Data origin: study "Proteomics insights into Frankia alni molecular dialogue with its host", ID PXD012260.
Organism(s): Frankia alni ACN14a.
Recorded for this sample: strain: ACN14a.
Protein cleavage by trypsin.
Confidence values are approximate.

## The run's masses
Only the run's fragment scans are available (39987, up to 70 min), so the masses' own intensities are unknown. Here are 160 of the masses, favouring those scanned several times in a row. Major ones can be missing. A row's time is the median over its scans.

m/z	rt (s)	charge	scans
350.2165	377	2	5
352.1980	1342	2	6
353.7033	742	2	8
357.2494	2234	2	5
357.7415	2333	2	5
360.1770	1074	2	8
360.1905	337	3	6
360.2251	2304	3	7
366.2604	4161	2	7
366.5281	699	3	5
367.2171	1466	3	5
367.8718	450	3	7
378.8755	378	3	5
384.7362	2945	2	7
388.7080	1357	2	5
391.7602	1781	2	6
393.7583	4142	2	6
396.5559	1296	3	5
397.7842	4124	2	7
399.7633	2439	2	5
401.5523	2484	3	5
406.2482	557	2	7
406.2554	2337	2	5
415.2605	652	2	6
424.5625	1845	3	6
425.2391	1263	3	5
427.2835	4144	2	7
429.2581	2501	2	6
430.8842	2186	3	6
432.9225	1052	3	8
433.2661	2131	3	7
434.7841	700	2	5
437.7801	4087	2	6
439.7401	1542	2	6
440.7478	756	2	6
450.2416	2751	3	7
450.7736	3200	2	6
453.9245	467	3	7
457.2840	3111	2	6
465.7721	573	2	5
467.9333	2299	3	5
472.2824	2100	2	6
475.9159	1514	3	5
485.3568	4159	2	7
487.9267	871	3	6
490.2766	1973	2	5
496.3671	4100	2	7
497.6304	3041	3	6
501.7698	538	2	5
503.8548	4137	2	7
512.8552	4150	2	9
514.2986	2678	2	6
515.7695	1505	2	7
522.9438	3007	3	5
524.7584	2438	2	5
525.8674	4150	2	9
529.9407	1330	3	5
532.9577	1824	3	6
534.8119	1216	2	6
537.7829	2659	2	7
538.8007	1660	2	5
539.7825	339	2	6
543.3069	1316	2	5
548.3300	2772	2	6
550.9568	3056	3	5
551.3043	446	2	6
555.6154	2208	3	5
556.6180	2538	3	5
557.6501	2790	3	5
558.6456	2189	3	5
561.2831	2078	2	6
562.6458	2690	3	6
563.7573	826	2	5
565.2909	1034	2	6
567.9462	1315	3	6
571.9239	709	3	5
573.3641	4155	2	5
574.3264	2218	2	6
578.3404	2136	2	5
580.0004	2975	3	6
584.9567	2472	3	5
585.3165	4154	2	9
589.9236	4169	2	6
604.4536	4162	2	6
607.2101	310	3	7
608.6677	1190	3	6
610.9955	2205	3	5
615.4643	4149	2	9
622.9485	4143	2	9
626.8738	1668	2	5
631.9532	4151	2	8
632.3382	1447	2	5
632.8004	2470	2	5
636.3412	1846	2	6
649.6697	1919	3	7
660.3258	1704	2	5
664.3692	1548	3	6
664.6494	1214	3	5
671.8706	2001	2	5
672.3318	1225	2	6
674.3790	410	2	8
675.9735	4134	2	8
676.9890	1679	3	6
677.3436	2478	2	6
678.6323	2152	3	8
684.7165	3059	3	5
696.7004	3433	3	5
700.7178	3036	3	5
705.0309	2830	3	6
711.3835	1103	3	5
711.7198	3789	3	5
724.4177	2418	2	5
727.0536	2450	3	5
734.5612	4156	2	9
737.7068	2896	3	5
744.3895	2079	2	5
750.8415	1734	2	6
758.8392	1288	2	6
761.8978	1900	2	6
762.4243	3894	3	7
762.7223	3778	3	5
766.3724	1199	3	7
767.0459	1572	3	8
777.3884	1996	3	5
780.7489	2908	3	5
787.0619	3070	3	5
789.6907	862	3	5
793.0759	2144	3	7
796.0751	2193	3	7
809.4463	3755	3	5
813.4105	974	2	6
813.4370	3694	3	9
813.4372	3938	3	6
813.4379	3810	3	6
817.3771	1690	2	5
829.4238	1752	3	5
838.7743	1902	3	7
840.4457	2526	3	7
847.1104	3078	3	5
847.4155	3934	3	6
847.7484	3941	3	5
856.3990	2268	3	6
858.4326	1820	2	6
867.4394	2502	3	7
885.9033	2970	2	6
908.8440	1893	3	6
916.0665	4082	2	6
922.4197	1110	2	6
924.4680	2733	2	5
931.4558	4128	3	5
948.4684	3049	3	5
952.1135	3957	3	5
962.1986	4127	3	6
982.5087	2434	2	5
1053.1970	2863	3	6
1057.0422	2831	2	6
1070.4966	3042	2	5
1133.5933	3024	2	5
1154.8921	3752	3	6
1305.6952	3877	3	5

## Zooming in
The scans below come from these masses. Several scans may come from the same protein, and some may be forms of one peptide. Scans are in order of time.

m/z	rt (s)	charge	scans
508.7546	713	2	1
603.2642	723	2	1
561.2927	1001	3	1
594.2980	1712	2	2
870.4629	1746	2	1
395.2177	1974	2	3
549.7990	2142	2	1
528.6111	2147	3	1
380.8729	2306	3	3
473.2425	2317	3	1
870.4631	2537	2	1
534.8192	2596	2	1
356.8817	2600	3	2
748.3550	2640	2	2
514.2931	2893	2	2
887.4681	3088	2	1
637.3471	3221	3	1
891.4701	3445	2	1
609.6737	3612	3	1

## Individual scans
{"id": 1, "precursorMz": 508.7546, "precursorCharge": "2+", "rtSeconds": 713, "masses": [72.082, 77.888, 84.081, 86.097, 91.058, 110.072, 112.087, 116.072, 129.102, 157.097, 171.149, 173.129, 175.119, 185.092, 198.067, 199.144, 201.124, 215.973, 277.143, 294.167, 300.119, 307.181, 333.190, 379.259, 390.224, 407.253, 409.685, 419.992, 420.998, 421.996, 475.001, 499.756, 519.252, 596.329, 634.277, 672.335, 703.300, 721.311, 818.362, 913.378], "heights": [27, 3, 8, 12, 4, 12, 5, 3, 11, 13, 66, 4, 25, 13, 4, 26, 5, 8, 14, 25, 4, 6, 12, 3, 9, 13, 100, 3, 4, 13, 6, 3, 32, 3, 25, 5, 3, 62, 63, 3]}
Suggested sequence: VVPSDGEGTR
Assignment confidence: 99%
Protein: Uncharacterized protein (FRAAL1578, Q0RQE2)
What each peak is: 409.685 [y8 2+]; 171.149 [a2]; 818.362 [y8]; 721.311 [y7]; 519.252 [y5]; 72.082 [immonium V]; 199.144 [b2]; 634.277 [y6]; 175.119 [y1]; 185.092 [internal-PS]; 157.097 [internal-PS-CO]; 333.190 [y3]; 112.087 [immonium R-NH3]; 300.119 [internal-PSD]; 703.300 [y7-H2O]

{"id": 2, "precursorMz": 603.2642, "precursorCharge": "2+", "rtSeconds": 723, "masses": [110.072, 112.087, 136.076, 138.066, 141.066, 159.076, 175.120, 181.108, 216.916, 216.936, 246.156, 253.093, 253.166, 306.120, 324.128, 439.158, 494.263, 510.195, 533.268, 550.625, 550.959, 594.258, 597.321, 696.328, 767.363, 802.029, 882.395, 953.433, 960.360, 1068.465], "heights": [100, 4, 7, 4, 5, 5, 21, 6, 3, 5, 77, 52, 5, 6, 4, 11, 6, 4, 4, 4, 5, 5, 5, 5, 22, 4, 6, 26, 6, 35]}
Suggested sequence: HDADAYTADAR
Assignment confidence: 99%
Protein: Uncharacterized protein (FRAAL1727, Q0RPZ9)
What each peak is: 110.072 [immonium H]; 246.156 [y2]; 253.093 [b2]; 1068.465 [y10]; 953.433 [y9]; 767.363 [y7]; 175.120 [y1]; 439.158 [b4]; 136.076 [immonium Y]; 882.395 [y8]; 306.120 [b3-H2O]; 960.360 [b9]; 594.258 [precursor-H2O 2+]; 696.328 [y6]; 510.195 [b5]; 112.087 [immonium R-NH3]; 533.268 [y5]; 324.128 [b3]

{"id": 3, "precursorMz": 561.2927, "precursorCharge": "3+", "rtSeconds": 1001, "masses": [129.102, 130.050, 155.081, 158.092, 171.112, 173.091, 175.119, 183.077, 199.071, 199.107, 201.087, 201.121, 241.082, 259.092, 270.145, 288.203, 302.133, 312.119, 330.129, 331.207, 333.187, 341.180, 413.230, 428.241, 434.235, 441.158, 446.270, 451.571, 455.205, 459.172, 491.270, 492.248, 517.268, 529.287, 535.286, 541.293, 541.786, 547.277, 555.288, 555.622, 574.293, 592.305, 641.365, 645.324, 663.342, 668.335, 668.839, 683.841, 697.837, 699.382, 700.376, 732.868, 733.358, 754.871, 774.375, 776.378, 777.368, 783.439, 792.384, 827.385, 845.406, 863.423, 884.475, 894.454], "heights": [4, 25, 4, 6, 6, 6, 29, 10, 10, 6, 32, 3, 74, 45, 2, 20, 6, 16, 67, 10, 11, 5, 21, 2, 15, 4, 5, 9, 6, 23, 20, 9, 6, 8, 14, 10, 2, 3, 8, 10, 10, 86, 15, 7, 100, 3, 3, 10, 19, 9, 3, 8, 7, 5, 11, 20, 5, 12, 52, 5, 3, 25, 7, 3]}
Suggested sequence: LSEDRPERPANELR
Assignment confidence: 90%
Protein: Uncharacterized protein (FRAAL1727, Q0RPZ9)
What each peak is: 175.119 [y1]; 288.203 [y2]; 776.378 [y13-NH3 2+]; 697.837 [b12 2+]; 541.293 [y9 2+]; 555.622 [precursor-NH3 3+]; 451.571 [y11 3+]; 492.248 [b8 2+]; 699.382 [y6]; 732.868 [y12-NH3 2+]; 555.288 [precursor-H2O 3+]; 158.092 [y1-NH3]; 827.385 [b7]; 668.839 [y11-NH3 2+ 13C]; 668.335 [y11-NH3 2+]; 201.121 [b2]; 428.241 [y7 2+]

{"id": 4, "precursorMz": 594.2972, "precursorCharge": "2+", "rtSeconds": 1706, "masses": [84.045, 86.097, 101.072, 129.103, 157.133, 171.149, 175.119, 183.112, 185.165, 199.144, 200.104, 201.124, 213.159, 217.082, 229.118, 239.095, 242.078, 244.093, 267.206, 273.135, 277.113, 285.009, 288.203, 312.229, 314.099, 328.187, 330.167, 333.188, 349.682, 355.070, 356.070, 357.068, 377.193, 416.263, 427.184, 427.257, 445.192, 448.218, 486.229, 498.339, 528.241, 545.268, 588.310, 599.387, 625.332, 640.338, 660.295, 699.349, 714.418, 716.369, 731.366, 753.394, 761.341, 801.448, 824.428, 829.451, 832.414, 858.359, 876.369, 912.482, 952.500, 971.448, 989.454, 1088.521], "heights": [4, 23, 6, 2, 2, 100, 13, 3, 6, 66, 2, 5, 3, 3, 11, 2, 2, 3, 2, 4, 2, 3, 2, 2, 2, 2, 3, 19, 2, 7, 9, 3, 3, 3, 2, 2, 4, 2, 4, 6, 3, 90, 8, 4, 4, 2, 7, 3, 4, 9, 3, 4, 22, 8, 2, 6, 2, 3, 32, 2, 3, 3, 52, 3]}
Suggested sequence: VVLDTDPDSAR
Assignment confidence: 99%
Protein: Luciferase-like domain-containing protein (FRAAL6623, Q0RBE0)
What each peak is: 171.149 [a2]; 545.268 [y5]; 199.144 [b2]; 989.454 [y9]; 876.369 [y8]; 86.097 [immonium L/I]; 761.341 [y7]; 333.188 [y3]; 175.119 [y1]; 229.118 [internal-LD]; 660.295 [y6]; 185.165 [internal-VL-CO]; 201.124 [internal-LD-CO]; 486.229 [y9-H2O 2+]; 273.135 [y5 2+]; 445.192 [internal-LDTD]; 858.359 [y8-H2O]; 213.159 [internal-VL]; 330.167 [internal-LDT]; 217.082 [internal-DT]; 1088.521 [y10]; 528.241 [y5-NH3]; 971.448 [y9-H2O]; 312.229 [b3]; 328.187 [internal-VLD]; 427.257 [b4]; 448.218 [y4]

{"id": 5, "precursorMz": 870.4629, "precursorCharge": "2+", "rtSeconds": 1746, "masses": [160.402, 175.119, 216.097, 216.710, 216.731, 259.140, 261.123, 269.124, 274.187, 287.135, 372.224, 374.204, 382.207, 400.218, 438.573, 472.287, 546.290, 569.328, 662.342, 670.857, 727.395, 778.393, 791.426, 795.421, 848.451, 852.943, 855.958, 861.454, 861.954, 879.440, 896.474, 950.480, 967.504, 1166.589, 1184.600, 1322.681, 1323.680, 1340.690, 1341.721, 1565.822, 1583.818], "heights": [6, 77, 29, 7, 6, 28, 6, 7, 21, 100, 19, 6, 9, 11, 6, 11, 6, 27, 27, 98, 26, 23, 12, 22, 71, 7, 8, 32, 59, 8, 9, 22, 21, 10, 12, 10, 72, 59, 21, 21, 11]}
Suggested sequence: SAGALPYLATPEHTRR
Assignment confidence: 99%
Protein: Luciferase-like domain-containing protein (FRAAL6623, Q0RBE0)
What each peak is: 287.135 [b4]; 670.857 [y11 2+]; 175.119 [y1]; 1323.680 [y11-NH3]; 861.954 [precursor-NH3 2+]; 1340.690 [y11]; 861.454 [precursor-H2O 2+]; 216.097 [b3]; 259.140 [a4]; 569.328 [y4]; 662.342 [y11-NH3 2+]; 727.395 [y12 2+]; 778.393 [y6-NH3]; 795.421 [y6]; 950.480 [y8-NH3]; 967.504 [y8]; 1565.822 [b15]; 372.224 [a5]; 791.426 [y14 2+]; 400.218 [b5]; 1322.681 [y11-H2O]; 382.207 [b5-H2O]; 896.474 [y7]; 879.440 [y7-NH3]; 269.124 [b4-H2O]; 261.123 [internal-PY]; 546.290 [internal-PYLAT]

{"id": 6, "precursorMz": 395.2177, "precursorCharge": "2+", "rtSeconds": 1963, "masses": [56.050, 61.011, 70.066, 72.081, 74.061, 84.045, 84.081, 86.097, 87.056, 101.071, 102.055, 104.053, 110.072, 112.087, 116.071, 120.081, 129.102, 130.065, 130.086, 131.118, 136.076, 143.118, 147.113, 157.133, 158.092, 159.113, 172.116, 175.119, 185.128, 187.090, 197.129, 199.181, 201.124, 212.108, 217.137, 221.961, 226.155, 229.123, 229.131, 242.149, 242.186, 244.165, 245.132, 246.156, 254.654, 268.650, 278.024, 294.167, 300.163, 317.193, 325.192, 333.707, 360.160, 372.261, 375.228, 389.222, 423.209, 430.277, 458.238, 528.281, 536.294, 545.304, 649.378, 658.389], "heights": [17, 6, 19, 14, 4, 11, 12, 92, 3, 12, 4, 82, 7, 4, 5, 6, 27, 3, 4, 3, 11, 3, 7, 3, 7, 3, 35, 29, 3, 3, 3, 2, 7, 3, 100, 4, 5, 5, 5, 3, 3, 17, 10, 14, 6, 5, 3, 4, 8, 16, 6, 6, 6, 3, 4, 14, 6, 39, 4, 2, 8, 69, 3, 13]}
Suggested sequence: MLDIAAR
Assignment confidence: 99%
Protein: Luciferase-like domain-containing protein (FRAAL6623, Q0RBE0)
What each peak is: 217.137 [a2]; 86.097 [immonium L/I]; 104.053 [immonium M]; 545.304 [y5]; 430.277 [y4]; 175.119 [y1]; 317.193 [y3]; 246.156 [y2]; 658.389 [y6]; 245.132 [b2]; 300.163 [y3-NH3]; 158.092 [y1-NH3]; 360.160 [b3]; 229.131 [y2-NH3]; 112.087 [immonium R-NH3]; 157.133 [internal-IA-CO]; 185.128 [internal-IA]; 528.281 [y5-NH3]

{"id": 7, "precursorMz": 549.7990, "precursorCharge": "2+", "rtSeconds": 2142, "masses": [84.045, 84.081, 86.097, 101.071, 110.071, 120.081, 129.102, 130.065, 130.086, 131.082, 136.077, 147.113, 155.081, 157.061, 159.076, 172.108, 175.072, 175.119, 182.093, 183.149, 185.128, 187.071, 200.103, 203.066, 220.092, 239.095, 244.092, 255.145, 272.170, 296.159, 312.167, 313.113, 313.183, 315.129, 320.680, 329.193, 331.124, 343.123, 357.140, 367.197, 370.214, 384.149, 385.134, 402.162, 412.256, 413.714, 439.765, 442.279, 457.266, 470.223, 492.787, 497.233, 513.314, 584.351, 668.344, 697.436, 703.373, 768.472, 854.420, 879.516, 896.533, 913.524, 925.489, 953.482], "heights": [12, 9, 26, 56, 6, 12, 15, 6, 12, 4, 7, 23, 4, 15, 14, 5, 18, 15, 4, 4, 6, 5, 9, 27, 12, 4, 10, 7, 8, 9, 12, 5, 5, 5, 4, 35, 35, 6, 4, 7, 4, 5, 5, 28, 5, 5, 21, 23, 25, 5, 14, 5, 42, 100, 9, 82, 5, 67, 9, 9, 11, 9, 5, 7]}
Suggested sequence: SDQALAALGPR
Assignment confidence: 99%
Protein: Luciferase-like domain-containing protein (FRAAL6623, Q0RBE0)
What each peak is: 584.351 [y6]; 697.436 [y7]; 768.472 [y8]; 101.071 [immonium Q]; 513.314 [y5]; 331.124 [b3]; 329.193 [y3]; 402.162 [b4]; 203.066 [b2]; 86.097 [immonium L/I]; 442.279 [y4]; 175.072 [a2]; 175.119 [y1]; 84.045 [immonium Q-NH3]; 312.167 [y3-NH3]; 896.533 [y9]; 244.092 [internal-DQ]; 200.103 [internal-QA]; 272.170 [y2]; 255.145 [y2-NH3]; 185.128 [internal-AL]; 315.129 [internal-DQA]; 384.149 [b4-H2O]; 313.113 [b3-H2O]; 172.108 [internal-QA-CO]; 385.134 [b4-NH3]; 497.233 [b5-H2O]; 155.081 [internal-GP]

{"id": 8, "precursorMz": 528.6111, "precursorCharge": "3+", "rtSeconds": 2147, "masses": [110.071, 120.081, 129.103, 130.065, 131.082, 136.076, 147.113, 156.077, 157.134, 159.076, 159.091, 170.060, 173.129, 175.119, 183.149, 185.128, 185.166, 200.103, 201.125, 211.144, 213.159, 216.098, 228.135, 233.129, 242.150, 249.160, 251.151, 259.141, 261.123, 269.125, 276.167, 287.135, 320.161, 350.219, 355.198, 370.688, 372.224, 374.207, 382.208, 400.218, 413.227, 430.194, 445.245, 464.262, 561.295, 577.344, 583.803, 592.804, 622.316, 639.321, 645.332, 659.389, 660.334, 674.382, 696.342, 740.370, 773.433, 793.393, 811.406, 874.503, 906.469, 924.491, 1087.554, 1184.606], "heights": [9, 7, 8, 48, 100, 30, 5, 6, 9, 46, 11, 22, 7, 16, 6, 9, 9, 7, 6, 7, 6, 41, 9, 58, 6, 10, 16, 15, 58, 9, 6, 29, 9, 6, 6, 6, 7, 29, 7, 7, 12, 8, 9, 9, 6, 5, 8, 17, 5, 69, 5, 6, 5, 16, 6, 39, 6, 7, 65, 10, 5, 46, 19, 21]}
Against scan 5, this peptide measures about 156.10 Da lighter. Shared peaks include that scan's b3, b4, b5 and y1. Shifted by that mass: scan 5's y4 to 413.227 (y3 here), y6 to 639.321 (y5 here), y7 to 740.370 (y6 here), y8 to 811.406 (y7 here), y11 to 1184.606 (y10 here).
Suggested sequence: SAGALPYLATPEHTR
Assignment confidence: 99%
Protein: Luciferase-like domain-containing protein (FRAAL6623, Q0RBE0)
What each peak is: 131.082 [a2]; 639.321 [y5]; 811.406 [y7]; 261.123 [internal-PY]; 233.129 [internal-PY-CO]; 924.491 [y8]; 159.076 [b2]; 216.098 [b3]; 740.370 [y6]; 136.076 [immonium Y]; 374.207 [internal-LPY]; 287.135 [b4]; 1184.606 [y10]; 1087.554 [y9]; 592.804 [y10 2+]; 175.119 [y1]; 259.141 [y2-NH3]; 413.227 [y3]; 110.071 [immonium H]; 445.245 [internal-ALPY]; 157.134 [internal-AL-CO]; 269.125 [b4-H2O]; 185.128 [internal-AL]; 320.161 [y5 2+]; 583.803 [y10-H2O 2+]; 200.103 [internal-AGA]; 372.224 [a5]; 793.393 [y7-H2O]; 211.144 [internal-LP]; 382.208 [b5-H2O]; 400.218 [b5]; 276.167 [y2]; 370.688 [y6 2+]; 242.150 [internal-GAL]; 183.149 [internal-LP-CO]; 660.334 [b7]

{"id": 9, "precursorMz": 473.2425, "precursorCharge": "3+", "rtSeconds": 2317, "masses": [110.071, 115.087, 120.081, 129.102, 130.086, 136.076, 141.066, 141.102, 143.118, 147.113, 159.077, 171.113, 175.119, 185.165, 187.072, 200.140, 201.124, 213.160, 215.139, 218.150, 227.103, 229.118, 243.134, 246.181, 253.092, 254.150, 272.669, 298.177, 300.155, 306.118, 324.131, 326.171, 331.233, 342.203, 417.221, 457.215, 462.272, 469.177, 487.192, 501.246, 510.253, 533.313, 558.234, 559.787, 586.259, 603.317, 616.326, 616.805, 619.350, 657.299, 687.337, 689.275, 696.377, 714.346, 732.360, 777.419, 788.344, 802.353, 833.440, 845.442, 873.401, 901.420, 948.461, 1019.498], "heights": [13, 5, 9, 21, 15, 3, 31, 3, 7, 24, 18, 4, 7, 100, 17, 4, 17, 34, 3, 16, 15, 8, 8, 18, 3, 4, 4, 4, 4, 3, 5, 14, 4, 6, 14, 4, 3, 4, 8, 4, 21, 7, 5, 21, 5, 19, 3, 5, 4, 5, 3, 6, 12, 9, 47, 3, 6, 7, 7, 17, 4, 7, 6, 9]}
Suggested sequence: ADIVADHYAMLAK
Assignment confidence: 99%
Protein: Luciferase-like domain-containing protein (FRAAL6623, Q0RBE0)
What each peak is: 147.113 [y1]; 510.253 [y9 2+]; 559.787 [y10 2+]; 129.102 [y1-H2O]; 159.077 [a2]; 201.124 [y2-NH3]; 187.072 [b2]; 218.150 [y2]; 130.086 [y1-NH3]; 417.221 [y7 2+]; 110.071 [immonium H]; 696.377 [y6]; 1019.498 [y9]; 487.192 [internal-ADHY]; 533.313 [y5]; 833.440 [y7]; 948.461 [y8]; 324.131 [internal-ADH]; 300.155 [b3]; 331.233 [y3]; 501.246 [y9-H2O 2+]; 200.140 [y2-H2O]; 462.272 [y4]; 616.326 [y11 2+]; 136.076 [immonium Y]

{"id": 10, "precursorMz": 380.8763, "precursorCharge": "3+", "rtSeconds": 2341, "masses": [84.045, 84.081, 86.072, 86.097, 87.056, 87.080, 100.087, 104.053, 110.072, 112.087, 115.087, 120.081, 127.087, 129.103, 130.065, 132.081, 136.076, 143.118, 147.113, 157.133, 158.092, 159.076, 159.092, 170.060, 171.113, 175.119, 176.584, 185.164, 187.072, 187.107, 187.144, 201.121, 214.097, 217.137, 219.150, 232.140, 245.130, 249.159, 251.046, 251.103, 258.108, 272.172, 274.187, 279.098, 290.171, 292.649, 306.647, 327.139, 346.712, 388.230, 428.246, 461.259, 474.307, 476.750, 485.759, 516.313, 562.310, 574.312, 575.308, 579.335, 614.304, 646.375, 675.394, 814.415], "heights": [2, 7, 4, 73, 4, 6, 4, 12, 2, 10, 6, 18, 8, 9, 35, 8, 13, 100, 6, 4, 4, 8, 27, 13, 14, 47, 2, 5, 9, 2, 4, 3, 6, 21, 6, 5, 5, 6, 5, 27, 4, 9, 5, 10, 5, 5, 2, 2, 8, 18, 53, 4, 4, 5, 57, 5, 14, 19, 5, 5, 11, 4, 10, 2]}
Suggested sequence: GIDYLTFRR
Assignment confidence: 99%
Protein: Uncharacterized protein (FRAAL1727, Q0RPZ9)
What each peak is: 143.118 [a2]; 86.097 [immonium L/I]; 485.759 [y7 2+]; 428.246 [y6 2+]; 175.119 [y1]; 251.103 [internal-DY-CO]; 120.081 [immonium F]; 171.113 [b2]; 562.310 [y4-NH3]; 136.076 [immonium Y]; 675.394 [y5-NH3]; 112.087 [immonium R-NH3]; 279.098 [internal-DY]; 346.712 [y5 2+]; 476.750 [y7-H2O 2+]; 579.335 [y4]; 290.171 [y4 2+]; 461.259 [y3-NH3]; 158.092 [y1-NH3]

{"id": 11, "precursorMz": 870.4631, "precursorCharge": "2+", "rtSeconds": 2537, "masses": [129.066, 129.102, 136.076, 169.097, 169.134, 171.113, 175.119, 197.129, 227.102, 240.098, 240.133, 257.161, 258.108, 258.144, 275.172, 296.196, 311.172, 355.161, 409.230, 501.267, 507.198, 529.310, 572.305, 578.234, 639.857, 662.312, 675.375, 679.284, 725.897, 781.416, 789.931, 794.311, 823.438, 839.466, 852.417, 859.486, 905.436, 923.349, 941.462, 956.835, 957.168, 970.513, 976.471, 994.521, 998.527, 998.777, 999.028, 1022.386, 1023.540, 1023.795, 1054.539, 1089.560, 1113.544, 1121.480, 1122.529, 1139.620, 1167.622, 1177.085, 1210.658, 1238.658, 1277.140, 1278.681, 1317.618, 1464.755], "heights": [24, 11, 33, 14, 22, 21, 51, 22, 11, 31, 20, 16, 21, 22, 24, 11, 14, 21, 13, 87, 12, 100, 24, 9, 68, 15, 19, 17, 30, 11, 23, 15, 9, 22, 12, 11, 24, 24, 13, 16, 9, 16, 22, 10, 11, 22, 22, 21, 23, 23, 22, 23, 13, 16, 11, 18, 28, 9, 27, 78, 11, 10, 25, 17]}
Suggested sequence: AREIMGPDALLAPEQK via the M+1 peak
Assignment confidence: 85%
Not ruled out: something else (prob. 15%)
Protein: Luciferase-like domain-containing protein (FRAAL6623, Q0RBE0)
What each peak is: 501.267 [y4]; 1238.658 [b12]; 1167.622 [b11]; 1210.658 [a12]; 572.305 [y5]; 275.172 [y2]; 258.144 [y2-NH3]; 1054.539 [b10]; 355.161 [internal-PEQ]; 1139.620 [a11]; 1464.755 [b14]; 257.161 [y2-H2O]; 941.462 [b9]; 129.102 [y1-H2O]

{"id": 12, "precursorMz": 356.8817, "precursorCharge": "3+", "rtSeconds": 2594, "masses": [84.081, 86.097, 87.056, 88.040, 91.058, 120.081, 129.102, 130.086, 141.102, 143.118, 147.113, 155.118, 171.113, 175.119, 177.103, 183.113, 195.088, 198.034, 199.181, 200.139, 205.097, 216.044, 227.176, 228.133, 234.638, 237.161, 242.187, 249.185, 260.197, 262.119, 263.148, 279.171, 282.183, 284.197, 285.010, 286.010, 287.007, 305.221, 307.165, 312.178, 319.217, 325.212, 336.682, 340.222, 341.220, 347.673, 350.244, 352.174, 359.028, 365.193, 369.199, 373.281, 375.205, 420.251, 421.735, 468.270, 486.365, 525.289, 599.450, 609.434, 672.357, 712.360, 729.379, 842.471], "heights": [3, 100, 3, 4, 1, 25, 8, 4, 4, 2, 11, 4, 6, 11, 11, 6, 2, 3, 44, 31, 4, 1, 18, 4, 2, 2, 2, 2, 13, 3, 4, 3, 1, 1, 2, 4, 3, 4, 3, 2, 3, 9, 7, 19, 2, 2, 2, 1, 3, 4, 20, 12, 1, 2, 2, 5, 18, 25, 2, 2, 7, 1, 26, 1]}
Suggested sequence: LLLGFGVGHR
Assignment confidence: 99%
Protein: Luciferase-like domain-containing protein (FRAAL6623, Q0RBE0)
What each peak is: 86.097 [immonium L/I]; 199.181 [a2]; 729.379 [y7]; 120.081 [immonium F]; 525.289 [y5]; 369.199 [y3]; 227.176 [b2]; 177.103 [internal-GF-CO]; 175.119 [y1]; 672.357 [y6]; 336.682 [y6 2+]; 171.113 [internal-LG]; 468.270 [y4]; 365.193 [y7 2+]; 205.097 [internal-GF]; 263.148 [y5 2+]; 262.119 [internal-GFG]; 312.178 [y2]; 143.118 [internal-LG-CO]; 421.735 [y8 2+]; 234.638 [y4 2+]; 195.088 [internal-GH]; 352.174 [y3-NH3]; 842.471 [y8]; 284.197 [internal-LLG]; 375.205 [internal-LGFG]

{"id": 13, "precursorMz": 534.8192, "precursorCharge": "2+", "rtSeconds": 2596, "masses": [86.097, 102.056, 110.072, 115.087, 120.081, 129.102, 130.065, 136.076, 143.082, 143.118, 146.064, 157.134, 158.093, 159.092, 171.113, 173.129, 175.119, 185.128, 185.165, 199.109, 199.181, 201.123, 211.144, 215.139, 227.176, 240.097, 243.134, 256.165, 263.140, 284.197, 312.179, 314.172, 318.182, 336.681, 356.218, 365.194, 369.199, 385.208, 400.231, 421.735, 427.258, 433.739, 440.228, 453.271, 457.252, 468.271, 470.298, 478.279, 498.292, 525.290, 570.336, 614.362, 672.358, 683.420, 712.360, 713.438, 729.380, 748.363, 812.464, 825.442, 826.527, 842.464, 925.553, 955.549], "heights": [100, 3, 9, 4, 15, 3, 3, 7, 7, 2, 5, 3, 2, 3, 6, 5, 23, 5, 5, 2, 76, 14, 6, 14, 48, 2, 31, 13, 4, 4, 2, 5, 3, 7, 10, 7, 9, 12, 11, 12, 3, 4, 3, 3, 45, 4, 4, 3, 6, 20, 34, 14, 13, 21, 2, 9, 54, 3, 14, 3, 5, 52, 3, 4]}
Same neutral mass as scan 12, in a different charge state and at about the same time. Recurring here: scan 12's y4, y5, y6, y6 2+, y7, y7 2+, y8 and y8 2+.
Suggested sequence: LLLGFGVGHR
Assignment confidence: 99%
Protein: Luciferase-like domain-containing protein (FRAAL6623, Q0RBE0)
What each peak is: 86.097 [immonium L/I]; 199.181 [a2]; 729.380 [y7]; 842.464 [y8]; 227.176 [b2]; 175.119 [y1]; 525.290 [y5]; 120.081 [immonium F]; 672.358 [y6]; 421.735 [y8 2+]; 369.199 [y3]; 110.072 [immonium H]; 336.681 [y6 2+]; 365.194 [y7 2+]; 171.113 [internal-LG]; 468.271 [y4]; 284.197 [internal-LLG]; 955.549 [y9]; 318.182 [internal-LGF]; 825.442 [y8-NH3]; 478.279 [y9 2+]; 143.118 [internal-LG-CO]; 158.093 [y1-NH3]; 312.179 [y2]; 712.360 [y7-NH3]

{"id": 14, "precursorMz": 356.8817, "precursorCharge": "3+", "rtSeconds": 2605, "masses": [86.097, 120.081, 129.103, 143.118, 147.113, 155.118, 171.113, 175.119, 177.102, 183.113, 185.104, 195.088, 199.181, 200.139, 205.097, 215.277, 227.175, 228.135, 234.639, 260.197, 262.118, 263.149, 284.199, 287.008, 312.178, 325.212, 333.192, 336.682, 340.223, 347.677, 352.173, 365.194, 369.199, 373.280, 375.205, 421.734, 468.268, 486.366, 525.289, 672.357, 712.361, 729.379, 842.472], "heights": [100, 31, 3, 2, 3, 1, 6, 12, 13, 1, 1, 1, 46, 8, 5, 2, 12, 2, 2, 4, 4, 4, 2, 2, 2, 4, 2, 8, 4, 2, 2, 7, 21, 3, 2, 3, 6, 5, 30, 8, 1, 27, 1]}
The same precursor as scan 12 and at about the same time. The peaks in common include that scan's y5, y5 2+, y6, y6 2+, y7, y7 2+, y8 and y8 2+.
Suggested sequence: LLLGFGVGHR
Assignment confidence: 99%
Protein: Luciferase-like domain-containing protein (FRAAL6623, Q0RBE0)
What each peak is: 86.097 [immonium L/I]; 199.181 [a2]; 120.081 [immonium F]; 525.289 [y5]; 729.379 [y7]; 369.199 [y3]; 177.102 [internal-GF-CO]; 227.175 [b2]; 175.119 [y1]; 672.357 [y6]; 336.682 [y6 2+]; 365.194 [y7 2+]; 468.268 [y4]; 171.113 [internal-LG]; 205.097 [internal-GF]; 263.149 [y5 2+]; 262.118 [internal-GFG]; 421.734 [y8 2+]; 143.118 [internal-LG-CO]; 352.173 [y3-NH3]; 312.178 [y2]; 375.205 [internal-LGFG]; 284.199 [internal-LLG]; 234.639 [y4 2+]; 842.472 [y8]; 195.088 [internal-GH]; 185.104 [y3 2+]

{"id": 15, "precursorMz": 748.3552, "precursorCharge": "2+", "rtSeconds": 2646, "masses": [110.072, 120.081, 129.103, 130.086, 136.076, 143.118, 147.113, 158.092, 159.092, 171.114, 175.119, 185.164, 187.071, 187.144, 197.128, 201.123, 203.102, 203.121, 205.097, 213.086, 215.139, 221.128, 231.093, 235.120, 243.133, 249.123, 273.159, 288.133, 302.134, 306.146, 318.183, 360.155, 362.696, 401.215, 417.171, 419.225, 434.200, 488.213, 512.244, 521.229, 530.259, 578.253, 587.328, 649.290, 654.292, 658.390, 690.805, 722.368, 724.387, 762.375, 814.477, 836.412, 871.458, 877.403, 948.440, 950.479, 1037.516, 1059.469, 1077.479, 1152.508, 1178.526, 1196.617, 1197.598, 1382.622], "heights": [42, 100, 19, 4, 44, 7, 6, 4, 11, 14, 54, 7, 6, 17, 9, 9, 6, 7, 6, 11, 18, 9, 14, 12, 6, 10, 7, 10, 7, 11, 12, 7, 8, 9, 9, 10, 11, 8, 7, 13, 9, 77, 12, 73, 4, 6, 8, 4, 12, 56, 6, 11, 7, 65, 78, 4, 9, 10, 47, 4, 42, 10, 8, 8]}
Suggested sequence: LGFTEADLAGSGSDR
Assignment confidence: 99%
Protein: Luciferase-like domain-containing protein (FRAAL6623, Q0RBE0)
What each peak is: 120.081 [immonium F]; 948.440 [y10]; 578.253 [y6]; 649.290 [y7]; 877.403 [y9]; 762.375 [y8]; 175.119 [y1]; 1077.479 [y11]; 1178.526 [y12]; 171.114 [b2]; 521.229 [y5]; 318.183 [b3]; 434.200 [y4]; 306.146 [internal-GFT]; 249.123 [internal-FT]; 288.133 [internal-GFT-H2O]; 1059.469 [y11-H2O]; 417.171 [y4-NH3]; 401.215 [b4-H2O]; 221.128 [internal-FT-CO]; 530.259 [b5-H2O]; 1382.622 [y14]; 143.118 [a2]; 360.155 [y3-NH3]; 302.134 [internal-TEA]; 205.097 [internal-GF]; 187.071 [internal-AD]; 158.092 [y1-NH3]; 654.292 [y13-H2O 2+]

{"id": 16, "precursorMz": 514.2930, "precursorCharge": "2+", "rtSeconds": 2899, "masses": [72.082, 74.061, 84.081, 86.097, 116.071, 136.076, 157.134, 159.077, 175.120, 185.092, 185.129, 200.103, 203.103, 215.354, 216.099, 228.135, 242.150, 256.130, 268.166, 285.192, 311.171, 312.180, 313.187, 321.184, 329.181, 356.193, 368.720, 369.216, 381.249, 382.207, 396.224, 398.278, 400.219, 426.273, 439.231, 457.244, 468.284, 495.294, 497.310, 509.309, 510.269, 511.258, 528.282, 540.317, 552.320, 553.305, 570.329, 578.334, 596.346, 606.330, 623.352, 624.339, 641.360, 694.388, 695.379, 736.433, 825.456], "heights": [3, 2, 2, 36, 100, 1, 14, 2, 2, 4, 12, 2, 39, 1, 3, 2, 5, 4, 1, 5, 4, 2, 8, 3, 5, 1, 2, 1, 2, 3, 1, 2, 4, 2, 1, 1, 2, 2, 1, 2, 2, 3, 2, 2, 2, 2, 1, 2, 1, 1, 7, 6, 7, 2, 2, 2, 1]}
Suggested sequence: LAGAINTLASP
Assignment confidence: 99%
Protein: Luciferase-like domain-containing protein (FRAAL6623, Q0RBE0)
What each peak is: 116.071 [y1]; 203.103 [y2]; 86.097 [immonium L/I]; 157.134 [a2]; 185.129 [b2]; 313.187 [b4]; 623.352 [b7-H2O]; 641.360 [b7]; 624.339 [b7-NH3]; 242.150 [b3]; 285.192 [a4]; 329.181 [internal-INT]; 185.092 [y2-H2O]; 311.171 [internal-INT-H2O]; 256.130 [y3-H2O]; 400.219 [internal-AINT]; 216.099 [internal-NT]; 159.077 [internal-AS]; 398.278 [a5]; 426.273 [b5]; 736.433 [b8-H2O]; 228.135 [internal-IN]; 74.061 [immonium T]; 540.317 [b6]; 200.103 [internal-AGA]; 825.456 [y9-H2O]; 356.193 [internal-GAIN]; 369.216 [y4-H2O]

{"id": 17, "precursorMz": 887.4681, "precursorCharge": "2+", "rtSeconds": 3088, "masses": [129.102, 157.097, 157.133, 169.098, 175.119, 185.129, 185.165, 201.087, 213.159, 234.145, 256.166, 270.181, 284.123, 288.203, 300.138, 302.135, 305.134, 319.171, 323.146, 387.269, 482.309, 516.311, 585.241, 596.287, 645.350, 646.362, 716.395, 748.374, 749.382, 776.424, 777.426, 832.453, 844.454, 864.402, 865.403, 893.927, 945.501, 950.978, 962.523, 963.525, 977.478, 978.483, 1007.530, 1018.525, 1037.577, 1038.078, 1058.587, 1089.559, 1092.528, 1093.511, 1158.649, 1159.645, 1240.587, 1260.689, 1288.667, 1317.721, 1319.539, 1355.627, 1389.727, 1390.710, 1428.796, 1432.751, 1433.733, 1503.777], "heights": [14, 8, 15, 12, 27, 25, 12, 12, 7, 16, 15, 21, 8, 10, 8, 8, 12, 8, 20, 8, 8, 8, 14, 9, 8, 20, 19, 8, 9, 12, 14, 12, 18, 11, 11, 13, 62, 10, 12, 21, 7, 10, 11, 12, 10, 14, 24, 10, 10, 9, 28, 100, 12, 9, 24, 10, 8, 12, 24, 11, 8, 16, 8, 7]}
Suggested sequence: ALAETETLTQAEEVIR
Assignment confidence: 99%
Protein: Uncharacterized protein (FRAAL1727, Q0RPZ9)
What each peak is: 945.501 [y8]; 175.119 [y1]; 185.129 [b2]; 1288.667 [y11]; 1058.587 [y9]; 1389.727 [y12]; 716.395 [y6]; 844.454 [y7]; 256.166 [b3]; 157.133 [a2]; 185.165 [internal-VI-CO]; 201.087 [internal-AE]; 288.203 [y2]; 516.311 [y4]; 302.135 [internal-AET]; 387.269 [y3]; 284.123 [internal-AET-H2O]; 213.159 [internal-VI]
Likely also present: GVLADGTPVSVSGTLVGSR (2+, m/z 886.48): 157.097 [b2]; 270.181 [b3]; 319.171 [y3]; 776.424 [y8]; 962.523 [y10]; 1158.649 [y12]

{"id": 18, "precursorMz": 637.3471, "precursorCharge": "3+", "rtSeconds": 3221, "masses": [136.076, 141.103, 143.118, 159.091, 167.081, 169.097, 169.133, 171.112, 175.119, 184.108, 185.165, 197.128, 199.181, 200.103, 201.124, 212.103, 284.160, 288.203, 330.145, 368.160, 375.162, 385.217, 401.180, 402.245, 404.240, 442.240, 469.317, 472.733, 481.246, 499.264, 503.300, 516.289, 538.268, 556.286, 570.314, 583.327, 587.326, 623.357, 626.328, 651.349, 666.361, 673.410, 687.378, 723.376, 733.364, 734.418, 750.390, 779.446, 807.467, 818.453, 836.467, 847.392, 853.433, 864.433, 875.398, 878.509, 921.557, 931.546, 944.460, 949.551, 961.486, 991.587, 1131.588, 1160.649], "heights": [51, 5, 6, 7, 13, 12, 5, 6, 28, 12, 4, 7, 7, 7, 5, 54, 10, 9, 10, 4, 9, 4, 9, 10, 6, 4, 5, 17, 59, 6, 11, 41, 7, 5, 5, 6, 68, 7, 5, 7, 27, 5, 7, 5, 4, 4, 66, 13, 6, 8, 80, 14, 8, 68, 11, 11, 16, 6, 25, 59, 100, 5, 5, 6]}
Suggested sequence: KGIGFYLGLPNYANNLR
Assignment confidence: 99%
Protein: Luciferase-like domain-containing protein (FRAAL6623, Q0RBE0)
What each peak is: 961.486 [y8]; 836.467 [b8]; 864.433 [y7]; 587.326 [y5]; 750.390 [y6]; 949.551 [b9]; 481.246 [y8 2+]; 212.103 [internal-PN]; 136.076 [immonium Y]; 516.289 [y4]; 175.119 [y1]; 666.361 [b6]; 944.460 [y8-NH3]; 472.733 [y8-NH3 2+]; 921.557 [a9]; 779.446 [b7]; 169.097 [b2-NH3]; 184.108 [internal-PN-CO]; 503.300 [b5]; 402.245 [y3]; 288.203 [y2]; 818.453 [b8-H2O]; 143.118 [internal-GI-CO]; 931.546 [b9-H2O]; 1160.649 [b11]; 171.112 [internal-GI]; 499.264 [y4-NH3]; 141.103 [b3-H2O 2+]; 1131.588 [y10]; 368.160 [internal-GFY]; 733.364 [y6-NH3]; 385.217 [y3-NH3]

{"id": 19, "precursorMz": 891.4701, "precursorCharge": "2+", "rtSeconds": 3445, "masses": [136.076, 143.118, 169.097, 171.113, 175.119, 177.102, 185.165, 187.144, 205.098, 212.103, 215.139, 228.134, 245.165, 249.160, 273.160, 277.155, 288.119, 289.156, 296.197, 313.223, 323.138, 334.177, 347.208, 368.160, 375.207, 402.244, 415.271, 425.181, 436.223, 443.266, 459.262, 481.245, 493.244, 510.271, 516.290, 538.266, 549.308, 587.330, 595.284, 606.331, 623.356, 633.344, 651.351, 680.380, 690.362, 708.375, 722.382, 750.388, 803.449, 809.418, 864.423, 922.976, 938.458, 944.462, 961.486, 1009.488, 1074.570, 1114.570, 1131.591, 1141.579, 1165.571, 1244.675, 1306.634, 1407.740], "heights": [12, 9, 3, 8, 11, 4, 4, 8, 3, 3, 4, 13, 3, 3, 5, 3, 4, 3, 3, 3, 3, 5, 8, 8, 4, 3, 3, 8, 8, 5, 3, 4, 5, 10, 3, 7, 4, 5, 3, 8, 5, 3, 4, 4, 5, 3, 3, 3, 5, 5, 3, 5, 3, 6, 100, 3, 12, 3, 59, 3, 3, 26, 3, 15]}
Compared with scan 18, this peptide measures about 128.09 Da lighter. Recurring here: scan 18's y1, y3, y4, y5, y6, y8, y8 2+ and y10. Moved by the same mass: scan 18's b5 to 375.207 (b4 here), b6 to 538.266 (b5 here), b7 to 651.351 (b6 here), b8 to 708.375 (b7 here).
Suggested sequence: GIGFYLGLPNYANNLR
Assignment confidence: 99%
Protein: Luciferase-like domain-containing protein (FRAAL6623, Q0RBE0)
What each peak is: 961.486 [y8]; 1131.591 [y10]; 1244.675 [y11]; 1407.740 [y12]; 228.134 [b3]; 136.076 [immonium Y]; 1074.570 [y9]; 175.119 [y1]; 510.271 [a5]; 143.118 [a2]; 171.113 [b2]; 347.208 [a4]; 368.160 [internal-GFY]; 538.266 [b5]; 944.462 [y8-NH3]; 587.330 [y5]; 334.177 [internal-YLG]; 803.449 [b8-H2O]; 623.356 [a6]; 690.362 [b7-H2O]; 177.102 [internal-GF-CO]; 680.380 [a7]; 481.245 [y8 2+]; 375.207 [b4]; 651.351 [b6]; 708.375 [b7]; 750.388 [y6]; 277.155 [internal-YL]; 516.290 [y4]; 249.160 [internal-YL-CO]; 1114.570 [y10-NH3]; 633.344 [b6-H2O]; 402.244 [y3]; 205.098 [internal-GF]; 212.103 [internal-PN]

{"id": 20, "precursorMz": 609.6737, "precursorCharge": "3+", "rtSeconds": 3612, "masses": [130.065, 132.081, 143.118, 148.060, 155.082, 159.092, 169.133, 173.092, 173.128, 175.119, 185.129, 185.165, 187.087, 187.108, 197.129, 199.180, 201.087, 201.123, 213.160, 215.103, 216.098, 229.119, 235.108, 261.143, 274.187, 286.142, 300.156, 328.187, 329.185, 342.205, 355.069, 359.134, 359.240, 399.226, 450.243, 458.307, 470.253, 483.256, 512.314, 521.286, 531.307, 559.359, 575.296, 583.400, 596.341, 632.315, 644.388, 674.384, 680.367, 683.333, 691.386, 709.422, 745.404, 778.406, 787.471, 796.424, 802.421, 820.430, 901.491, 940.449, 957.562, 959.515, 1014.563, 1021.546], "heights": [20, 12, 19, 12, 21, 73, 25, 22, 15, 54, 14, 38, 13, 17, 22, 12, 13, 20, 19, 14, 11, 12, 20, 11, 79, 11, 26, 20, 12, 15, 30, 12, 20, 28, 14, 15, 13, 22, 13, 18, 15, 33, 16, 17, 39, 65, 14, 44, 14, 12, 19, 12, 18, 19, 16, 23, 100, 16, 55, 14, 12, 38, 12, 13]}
Suggested sequence: LVDALVAWGDLDTVLAR
Assignment confidence: 99%
Protein: Luciferase-like domain-containing protein (FRAAL6623, Q0RBE0)
What each peak is: 159.092 [immonium W]; 175.119 [y1]; 674.384 [y6]; 959.515 [y9]; 185.165 [a2]; 559.359 [y5]; 399.226 [b4]; 300.156 [internal-DAL]; 359.240 [y3]; 328.187 [b3]; 213.160 [b2]; 787.471 [y7]; 458.307 [y4]; 512.314 [b5]; 359.134 [internal-WGD]; 329.185 [y6-NH3 2+]; 286.142 [internal-VDA]

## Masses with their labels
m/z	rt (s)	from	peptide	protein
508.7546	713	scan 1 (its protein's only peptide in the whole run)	VVPSDGEGTR	Uncharacterized protein (Q0RQE2) (rests on one peptide)
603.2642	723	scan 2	HDADAYTADAR	Uncharacterized protein (Q0RPZ9)
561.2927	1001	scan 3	LSEDRPERPANELR	Uncharacterized protein (Q0RPZ9)
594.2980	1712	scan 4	VVLDTDPDSAR	Luciferase-like domain-containing protein (Q0RBE0)
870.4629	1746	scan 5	SAGALPYLATPEHTRR	Luciferase-like domain-containing protein (Q0RBE0)
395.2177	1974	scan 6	MLDIAAR	Luciferase-like domain-containing protein (Q0RBE0)
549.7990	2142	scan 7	SDQALAALGPR	Luciferase-like domain-containing protein (Q0RBE0)
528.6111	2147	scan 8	SAGALPYLATPEHTR	Luciferase-like domain-containing protein (Q0RBE0)
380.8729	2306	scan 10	GIDYLTFRR	Uncharacterized protein (Q0RPZ9)
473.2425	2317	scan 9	ADIVADHYAMLAK	Luciferase-like domain-containing protein (Q0RBE0)
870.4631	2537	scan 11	AREIMGPDALLAPEQK via the M+1 peak	Luciferase-like domain-containing protein (Q0RBE0)
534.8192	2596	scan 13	LLLGFGVGHR	Luciferase-like domain-containing protein (Q0RBE0)
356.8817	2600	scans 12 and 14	LLLGFGVGHR	Luciferase-like domain-containing protein (Q0RBE0)
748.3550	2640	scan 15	LGFTEADLAGSGSDR	Luciferase-like domain-containing protein (Q0RBE0)
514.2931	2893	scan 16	LAGAINTLASP	Luciferase-like domain-containing protein (Q0RBE0)
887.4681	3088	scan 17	ALAETETLTQAEEVIR	Uncharacterized protein (Q0RPZ9)
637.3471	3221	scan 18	KGIGFYLGLPNYANNLR	Luciferase-like domain-containing protein (Q0RBE0)
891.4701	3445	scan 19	GIGFYLGLPNYANNLR	Luciferase-like domain-containing protein (Q0RBE0)
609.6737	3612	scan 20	LVDALVAWGDLDTVLAR	Luciferase-like domain-containing protein (Q0RBE0)

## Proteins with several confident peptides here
- Scans 2, 3, 10 and 17: 4 peptides of Uncharacterized protein (FRAAL1727, Q0RPZ9). These scans cover residues 243-258, 276-300 and 303-311 of its 349 residues.
- Scans 4, 5, 6, 7, 8, 9, 11, 12, 13, 14, 15, 16, 18, 19 and 20: 13 peptides of Luciferase-like domain-containing protein (FRAAL6623, Q0RBE0). These scans cover residues 75-87, 93-102, 135-152, 154-196, 201-217, 219-250 and 282-292 of its 292 residues.